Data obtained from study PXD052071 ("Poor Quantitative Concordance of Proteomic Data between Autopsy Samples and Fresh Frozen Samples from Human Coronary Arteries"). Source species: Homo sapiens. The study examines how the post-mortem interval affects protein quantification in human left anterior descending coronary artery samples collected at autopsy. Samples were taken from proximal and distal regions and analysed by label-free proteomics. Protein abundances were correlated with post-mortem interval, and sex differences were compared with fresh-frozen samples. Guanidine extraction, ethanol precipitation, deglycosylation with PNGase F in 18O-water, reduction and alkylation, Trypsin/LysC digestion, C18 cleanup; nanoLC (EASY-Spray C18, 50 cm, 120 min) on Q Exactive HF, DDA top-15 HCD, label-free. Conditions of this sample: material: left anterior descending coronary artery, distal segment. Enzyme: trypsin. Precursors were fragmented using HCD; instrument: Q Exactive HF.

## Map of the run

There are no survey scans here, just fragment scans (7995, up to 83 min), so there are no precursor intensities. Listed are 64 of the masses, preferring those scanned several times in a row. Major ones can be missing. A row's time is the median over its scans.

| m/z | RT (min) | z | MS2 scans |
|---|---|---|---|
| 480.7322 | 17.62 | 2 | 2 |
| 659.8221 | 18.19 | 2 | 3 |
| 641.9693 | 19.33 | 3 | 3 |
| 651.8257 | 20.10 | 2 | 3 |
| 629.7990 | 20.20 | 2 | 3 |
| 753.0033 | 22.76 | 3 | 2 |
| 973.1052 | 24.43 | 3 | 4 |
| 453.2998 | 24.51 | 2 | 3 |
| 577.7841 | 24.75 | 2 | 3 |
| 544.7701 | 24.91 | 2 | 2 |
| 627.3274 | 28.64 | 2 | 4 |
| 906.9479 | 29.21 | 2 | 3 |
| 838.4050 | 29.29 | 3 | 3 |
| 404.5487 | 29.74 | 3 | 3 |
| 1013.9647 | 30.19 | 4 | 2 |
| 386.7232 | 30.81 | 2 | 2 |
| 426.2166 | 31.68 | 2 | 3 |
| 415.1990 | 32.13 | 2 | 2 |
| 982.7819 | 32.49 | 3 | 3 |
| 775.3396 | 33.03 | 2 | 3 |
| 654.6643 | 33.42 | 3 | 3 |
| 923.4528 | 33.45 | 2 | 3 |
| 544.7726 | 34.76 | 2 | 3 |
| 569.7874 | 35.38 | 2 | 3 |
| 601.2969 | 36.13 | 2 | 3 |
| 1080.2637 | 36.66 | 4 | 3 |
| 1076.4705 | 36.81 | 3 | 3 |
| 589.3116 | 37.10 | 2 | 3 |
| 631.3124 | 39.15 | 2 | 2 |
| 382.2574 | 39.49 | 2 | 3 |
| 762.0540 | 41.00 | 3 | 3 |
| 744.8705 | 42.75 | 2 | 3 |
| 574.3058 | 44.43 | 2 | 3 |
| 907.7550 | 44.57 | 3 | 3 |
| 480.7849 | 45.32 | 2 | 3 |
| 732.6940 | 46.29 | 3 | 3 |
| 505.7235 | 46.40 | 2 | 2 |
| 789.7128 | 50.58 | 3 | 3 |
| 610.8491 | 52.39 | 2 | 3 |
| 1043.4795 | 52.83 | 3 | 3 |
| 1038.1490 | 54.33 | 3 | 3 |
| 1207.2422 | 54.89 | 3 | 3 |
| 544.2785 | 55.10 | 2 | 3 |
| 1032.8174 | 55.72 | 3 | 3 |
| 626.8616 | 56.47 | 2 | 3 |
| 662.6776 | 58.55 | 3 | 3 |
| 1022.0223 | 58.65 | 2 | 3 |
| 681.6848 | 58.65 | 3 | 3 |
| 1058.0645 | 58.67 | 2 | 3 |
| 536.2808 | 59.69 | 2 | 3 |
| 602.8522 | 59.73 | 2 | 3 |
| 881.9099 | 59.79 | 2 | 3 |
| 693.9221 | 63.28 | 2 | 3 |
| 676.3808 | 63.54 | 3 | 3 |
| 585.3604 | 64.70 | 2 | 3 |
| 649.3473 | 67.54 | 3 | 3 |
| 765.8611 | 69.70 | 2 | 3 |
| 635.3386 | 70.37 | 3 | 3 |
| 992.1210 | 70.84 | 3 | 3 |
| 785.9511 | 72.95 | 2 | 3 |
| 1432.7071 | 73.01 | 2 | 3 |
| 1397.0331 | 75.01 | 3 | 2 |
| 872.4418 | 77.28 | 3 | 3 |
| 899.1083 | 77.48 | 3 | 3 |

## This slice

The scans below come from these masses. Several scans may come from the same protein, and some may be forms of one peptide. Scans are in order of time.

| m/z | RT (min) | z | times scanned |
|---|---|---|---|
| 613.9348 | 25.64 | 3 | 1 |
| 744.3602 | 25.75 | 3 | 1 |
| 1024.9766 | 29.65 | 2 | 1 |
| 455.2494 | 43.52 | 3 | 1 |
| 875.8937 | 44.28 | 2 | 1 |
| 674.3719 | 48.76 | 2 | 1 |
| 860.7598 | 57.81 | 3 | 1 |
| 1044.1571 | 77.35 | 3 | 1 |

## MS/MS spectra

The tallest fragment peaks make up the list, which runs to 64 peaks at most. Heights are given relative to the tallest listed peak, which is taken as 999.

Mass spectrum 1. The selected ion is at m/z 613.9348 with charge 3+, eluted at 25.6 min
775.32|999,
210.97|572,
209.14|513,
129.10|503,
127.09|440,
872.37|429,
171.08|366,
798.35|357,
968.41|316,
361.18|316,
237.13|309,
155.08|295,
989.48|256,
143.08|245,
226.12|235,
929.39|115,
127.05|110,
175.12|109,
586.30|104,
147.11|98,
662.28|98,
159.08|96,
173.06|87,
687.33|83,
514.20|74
Fragment matches: {"y1+ +R": 175.12, "y3+ +GE": 361.18, "y6+ +GED": 662.28, "y7+ +P[+15.9949]": 775.32, "y8+ +P": 872.37, "y9+ +G": 929.39, "b2+ +GD": 173.06, "b5+ +FGH": 514.20, "b8+ +VGQ": 798.35, "b10+ +P[+15.9949]G": 968.41, "int. GP-CO": 127.09, "int. P[+15.9949]G-CO": 143.08, "int. GP": 155.08, "int. P[+15.9949]G": 171.08, "int. HV-CO": 209.14, "int. HV": 237.13}
Putative peptide: GDFGHVGQP[+15.9949]GPP[+15.9949]GEDGER
Conf.: 75%
Source protein: Collagen alpha-3(V) chain (COL5A3, P25940), if the peptide is right

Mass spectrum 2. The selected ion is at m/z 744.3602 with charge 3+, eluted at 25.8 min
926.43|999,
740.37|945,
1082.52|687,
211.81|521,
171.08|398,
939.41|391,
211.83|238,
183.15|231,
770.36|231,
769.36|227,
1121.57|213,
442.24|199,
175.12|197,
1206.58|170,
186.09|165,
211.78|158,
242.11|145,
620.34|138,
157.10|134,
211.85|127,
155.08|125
Fragment matches: {"y1+ +R": 175.12, "y4+ +P[+15.9949]GP": 442.24, "y7+ +P[+15.9949]GQ": 740.37, "y9+ +GE": 926.43, "y11+ +GV": 1082.52, "b2+ +GQ": 186.09, "b8+": 769.36, "b10+ +P[+15.9949]G": 939.41, "b13+ +PIG": 1206.58, "int. GP": 155.08, "int. GV": 157.10, "int. P[+15.9949]G": 171.08, "int. QP[+15.9949]": 242.11}
Putative peptide: GQEGRP[+15.9949]GAP[+15.9949]GPIGVGEP[+15.9949]GQP[+15.9949]GPR
Conf.: 35%
Source protein: Collagen alpha-1(XXVIII) chain (COL28A1, Q2UY09), if the peptide is right

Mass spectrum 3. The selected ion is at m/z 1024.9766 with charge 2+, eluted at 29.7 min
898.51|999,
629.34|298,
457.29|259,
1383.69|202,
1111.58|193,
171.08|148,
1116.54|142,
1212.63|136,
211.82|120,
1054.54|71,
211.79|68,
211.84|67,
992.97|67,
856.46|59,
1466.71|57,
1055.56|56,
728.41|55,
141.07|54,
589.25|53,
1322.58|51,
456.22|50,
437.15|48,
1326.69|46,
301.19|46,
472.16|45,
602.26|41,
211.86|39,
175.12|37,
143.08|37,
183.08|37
Fragment matches: {"y3+ +GPK": 301.19, "y4+ +R": 457.29, "y6+ +GD": 629.34, "y7+ +V": 728.41, "y9+ +GA": 856.46, "y12+ +GPT": 1111.58, "y13+ +T": 1212.63, "y14+ +N": 1326.69, "y15+ +G": 1383.69, "precursor-CH4SO++": 992.97}
Putative peptide: GEQGFM[+15.9949]GNTGPTGAVGDRGPK
Conf.: 90%
Source protein: Collagen alpha-2(IV) chain (COL4A2, P08572)

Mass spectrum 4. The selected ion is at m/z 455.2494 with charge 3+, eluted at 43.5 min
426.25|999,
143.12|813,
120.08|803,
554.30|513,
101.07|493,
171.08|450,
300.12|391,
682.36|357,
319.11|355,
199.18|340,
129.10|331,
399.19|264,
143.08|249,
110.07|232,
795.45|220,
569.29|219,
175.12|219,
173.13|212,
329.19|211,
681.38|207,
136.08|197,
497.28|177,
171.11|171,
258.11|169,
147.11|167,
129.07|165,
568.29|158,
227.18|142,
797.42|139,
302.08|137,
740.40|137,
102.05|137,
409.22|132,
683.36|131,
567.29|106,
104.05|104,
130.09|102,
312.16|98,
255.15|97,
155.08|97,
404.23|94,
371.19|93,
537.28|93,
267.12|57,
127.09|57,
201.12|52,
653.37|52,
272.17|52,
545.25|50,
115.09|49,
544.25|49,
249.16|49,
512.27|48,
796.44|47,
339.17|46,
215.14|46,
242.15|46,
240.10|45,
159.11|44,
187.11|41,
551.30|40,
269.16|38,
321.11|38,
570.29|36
Fragment matches: {"y1+ +R": 175.12, "y2+ +P": 272.17, "y3+ +G": 329.19, "y4+ +P": 426.25, "y5+ +Q": 554.30, "y8+ +LGA": 795.45, "b2+ +GL": 171.11, "b6+": 569.29, "b7+ +L": 682.36, "y2-NH3+": 255.15, "y3-NH3+": 312.16, "y4-NH3+": 409.22, "y5-NH3+": 537.28, "a2+": 143.12, "int. LGA": 242.15, "int. P[+15.9949]GE": 300.12, "int. P[+15.9949]GEV": 399.19, "int. P[+15.9949]GEVL": 512.27, "imm. Q": 101.07, "imm. E": 102.05}
Putative peptide: GLP[+15.9949]GEVLGAQPGPR
Conf.: 70%
Source protein: Collagen alpha-2(IV) chain (COL4A2, P08572), if the peptide is right

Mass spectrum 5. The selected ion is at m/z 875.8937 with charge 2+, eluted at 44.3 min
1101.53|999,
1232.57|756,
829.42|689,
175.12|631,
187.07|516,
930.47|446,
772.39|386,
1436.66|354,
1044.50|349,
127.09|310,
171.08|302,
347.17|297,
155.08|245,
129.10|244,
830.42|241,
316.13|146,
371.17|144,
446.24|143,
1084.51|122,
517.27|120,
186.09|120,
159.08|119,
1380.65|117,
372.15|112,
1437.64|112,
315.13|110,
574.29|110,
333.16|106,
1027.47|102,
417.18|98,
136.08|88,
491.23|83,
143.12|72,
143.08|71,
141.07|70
Fragment matches: {"y1+ +R": 175.12, "y3+ +GD": 347.17, "y4+ +V": 446.24, "y5+ +A": 517.27, "y6+ +G": 574.29, "y8+ +PT": 772.39, "y9+ +G": 829.42, "y10+ +T": 930.47, "y11+ +N": 1044.50, "y12+ +G": 1101.53, "y13+ +M": 1232.57, "y15+ +GF": 1436.66, "b2+ +GE": 187.07, "b3+ +Q": 315.13, "b4+ +G": 372.15, "y11-NH3+": 1027.47, "y12-NH3+": 1084.51, "a2+": 159.08, "int. GP-CO": 127.09, "int. GP": 155.08, "int. QG": 186.09, "int. QGF": 333.16}
Putative peptide: GEQGFMGNTGPTGAVGDR
Conf.: 99%
Source protein: Collagen alpha-2(IV) chain (COL4A2, P08572)

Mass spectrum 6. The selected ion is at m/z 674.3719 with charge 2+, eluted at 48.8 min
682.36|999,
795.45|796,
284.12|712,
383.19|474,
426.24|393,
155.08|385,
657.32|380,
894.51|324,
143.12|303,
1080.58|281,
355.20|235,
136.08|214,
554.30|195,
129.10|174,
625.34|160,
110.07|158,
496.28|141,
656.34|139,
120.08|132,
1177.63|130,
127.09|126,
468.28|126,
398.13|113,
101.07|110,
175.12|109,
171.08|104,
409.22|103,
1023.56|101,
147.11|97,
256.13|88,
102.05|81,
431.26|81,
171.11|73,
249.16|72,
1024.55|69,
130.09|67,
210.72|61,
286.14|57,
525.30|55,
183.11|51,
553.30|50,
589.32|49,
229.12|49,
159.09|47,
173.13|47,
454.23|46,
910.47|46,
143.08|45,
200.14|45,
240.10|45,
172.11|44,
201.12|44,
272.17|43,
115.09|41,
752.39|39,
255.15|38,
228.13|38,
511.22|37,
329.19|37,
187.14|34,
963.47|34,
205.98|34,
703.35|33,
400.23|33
Fragment matches: {"y1+ +R": 175.12, "y2+ +P": 272.17, "y3+ +G": 329.19, "y4+ +P": 426.24, "y5+ +Q": 554.30, "y6+ +A": 625.34, "y7+ +G": 682.36, "y8+ +L": 795.45, "y9+ +V": 894.51, "y10+ +E": 1023.56, "y11+ +G": 1080.58, "y12+ +P": 1177.63, "y12++": 589.32, "b2+ +GL": 171.11, "b5+ +PGE": 454.23, "b6+ +V": 553.30, "y2-NH3+": 255.15, "y4-NH3+": 409.22, "a2+": 143.12, "a6+": 525.30, "int. PG-CO": 127.09, "int. PG": 155.08, "int. EV-CO": 201.12, "int. EV": 229.12, "int. PGE": 284.12, "int. GEV": 286.14, "int. PGEV": 383.19, "int. PGEVL": 496.28, "imm. Q": 101.07, "imm. E": 102.05}
Putative peptide: GLPGEVLGAQPGPR
Conf.: 99%
Source protein: Collagen alpha-2(IV) chain (COL4A2, P08572)

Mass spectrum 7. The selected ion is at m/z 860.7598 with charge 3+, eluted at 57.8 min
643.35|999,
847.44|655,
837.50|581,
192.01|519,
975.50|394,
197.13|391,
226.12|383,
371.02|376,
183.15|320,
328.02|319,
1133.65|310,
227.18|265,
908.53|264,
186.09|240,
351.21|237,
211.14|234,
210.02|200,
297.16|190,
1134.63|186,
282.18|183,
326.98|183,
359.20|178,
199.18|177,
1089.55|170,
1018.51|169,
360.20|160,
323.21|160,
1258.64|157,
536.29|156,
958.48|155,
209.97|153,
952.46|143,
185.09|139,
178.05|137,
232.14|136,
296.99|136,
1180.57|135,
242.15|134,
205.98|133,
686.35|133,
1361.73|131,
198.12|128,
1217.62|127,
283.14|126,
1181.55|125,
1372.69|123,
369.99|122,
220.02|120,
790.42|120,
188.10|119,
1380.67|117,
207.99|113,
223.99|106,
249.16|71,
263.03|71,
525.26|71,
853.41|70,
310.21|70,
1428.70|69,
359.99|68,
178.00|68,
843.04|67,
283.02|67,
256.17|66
Fragment matches: {"y2+ +GR": 232.14, "y3+ +Q": 360.20, "y6+ +P[+15.9949]GL": 643.35, "y7+ +F": 790.42, "y8+ +G": 847.44, "y9+ +Q": 975.50, "y12+ +P[+15.9949]GL": 1258.64, "y13++ +P[+15.9949]": 686.35, "y14+ +G": 1428.70, "y16++ +YN": 853.41, "b2+ +GQ": 186.09, "b3+ +P": 283.14, "b6+ +GPV": 536.29, "y9-NH3+": 958.48, "int. P[+15.9949]P[+15.9949]GLQ": 525.26}
Putative peptide: GQPGPVGPQGYNGP[+15.9949]P[+15.9949]GLQGFP[+15.9949]GLQGR
Conf.: 70%
Source protein: Collagen alpha-2(IV) chain (COL4A2, P08572), if the peptide is right

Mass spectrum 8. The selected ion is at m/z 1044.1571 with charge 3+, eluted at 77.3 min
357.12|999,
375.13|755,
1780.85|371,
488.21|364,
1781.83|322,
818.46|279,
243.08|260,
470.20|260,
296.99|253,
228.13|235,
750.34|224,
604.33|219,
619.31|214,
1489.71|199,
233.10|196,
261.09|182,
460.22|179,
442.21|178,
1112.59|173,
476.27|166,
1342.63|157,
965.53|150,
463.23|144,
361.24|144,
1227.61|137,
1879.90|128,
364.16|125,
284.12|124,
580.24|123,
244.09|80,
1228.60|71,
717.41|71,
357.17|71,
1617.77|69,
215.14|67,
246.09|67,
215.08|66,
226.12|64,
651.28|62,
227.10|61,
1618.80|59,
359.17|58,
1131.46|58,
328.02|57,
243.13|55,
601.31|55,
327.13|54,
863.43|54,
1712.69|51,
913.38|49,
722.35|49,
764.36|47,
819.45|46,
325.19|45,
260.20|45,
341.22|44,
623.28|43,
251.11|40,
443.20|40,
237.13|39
Fragment matches: {"y2+ +LK": 260.20, "y3+ +T": 361.24, "y4+ +D": 476.27, "y5+ +Q": 604.33, "y6+ +L": 717.41, "y7+ +T": 818.46, "y8+ +F": 965.53, "y9+ +F": 1112.59, "y10+ +D": 1227.61, "y11+ +D": 1342.63, "y12+ +F": 1489.71, "y13+ +Q": 1617.77, "y14+ +Y": 1780.85, "y15+ +V": 1879.90, "b2+ +EM": 261.09, "b3+ +N": 375.13, "b4+ +L": 488.21, "b5+ +I": 601.31, "b2-H2O+": 243.08, "b3-H2O+": 357.12, "b4-H2O+": 470.20, "a2+": 233.10, "a4+": 460.22, "int. TL": 215.14, "int. PE": 227.10, "int. NL": 228.13, "int. HV": 237.13, "int. QD": 244.09, "int. MN": 246.09, "int. NLI": 341.22, "int. LQD": 357.17, "int. MNL": 359.17, "int. PEH": 364.16, "int. PEHV": 463.23}
Putative peptide: EMNLIATDPEHVYQFDDFFTLQDTLK
Conf.: 99%
Source protein: Collagen alpha-1(XXVIII) chain (COL28A1, Q2UY09)

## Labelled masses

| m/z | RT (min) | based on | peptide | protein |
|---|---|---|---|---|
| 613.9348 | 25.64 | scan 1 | GDFGHVGQP[+15.9949]GPP[+15.9949]GEDGER (uncertain) | COL5A3, if the peptide is right |
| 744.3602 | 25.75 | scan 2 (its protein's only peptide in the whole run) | GQEGRP[+15.9949]GAP[+15.9949]GPIGVGEP[+15.9949]GQP[+15.9949]GPR (only a guess) | COL28A1, if the peptide is right (rests on one peptide) |
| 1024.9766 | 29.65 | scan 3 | GEQGFM[+15.9949]GNTGPTGAVGDRGPK | COL4A2 |
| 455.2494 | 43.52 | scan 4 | GLP[+15.9949]GEVLGAQPGPR (uncertain) | COL4A2, if the peptide is right |
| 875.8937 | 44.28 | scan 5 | GEQGFMGNTGPTGAVGDR | COL4A2 |
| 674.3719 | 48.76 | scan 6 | GLPGEVLGAQPGPR | COL4A2 |
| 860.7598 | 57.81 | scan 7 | GQPGPVGPQGYNGP[+15.9949]P[+15.9949]GLQGFP[+15.9949]GLQGR (uncertain) | COL4A2, if the peptide is right |
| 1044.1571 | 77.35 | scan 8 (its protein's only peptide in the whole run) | EMNLIATDPEHVYQFDDFFTLQDTLK | COL28A1 (rests on one peptide) |

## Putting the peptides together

- Scans 3, 5 and 6: 3 peptides of Collagen alpha-2(IV) chain (COL4A2, P08572). These scans cover residues 771-784 and 1350-1370 of its 1712 residues. Scans 4 and 7 may belong here too.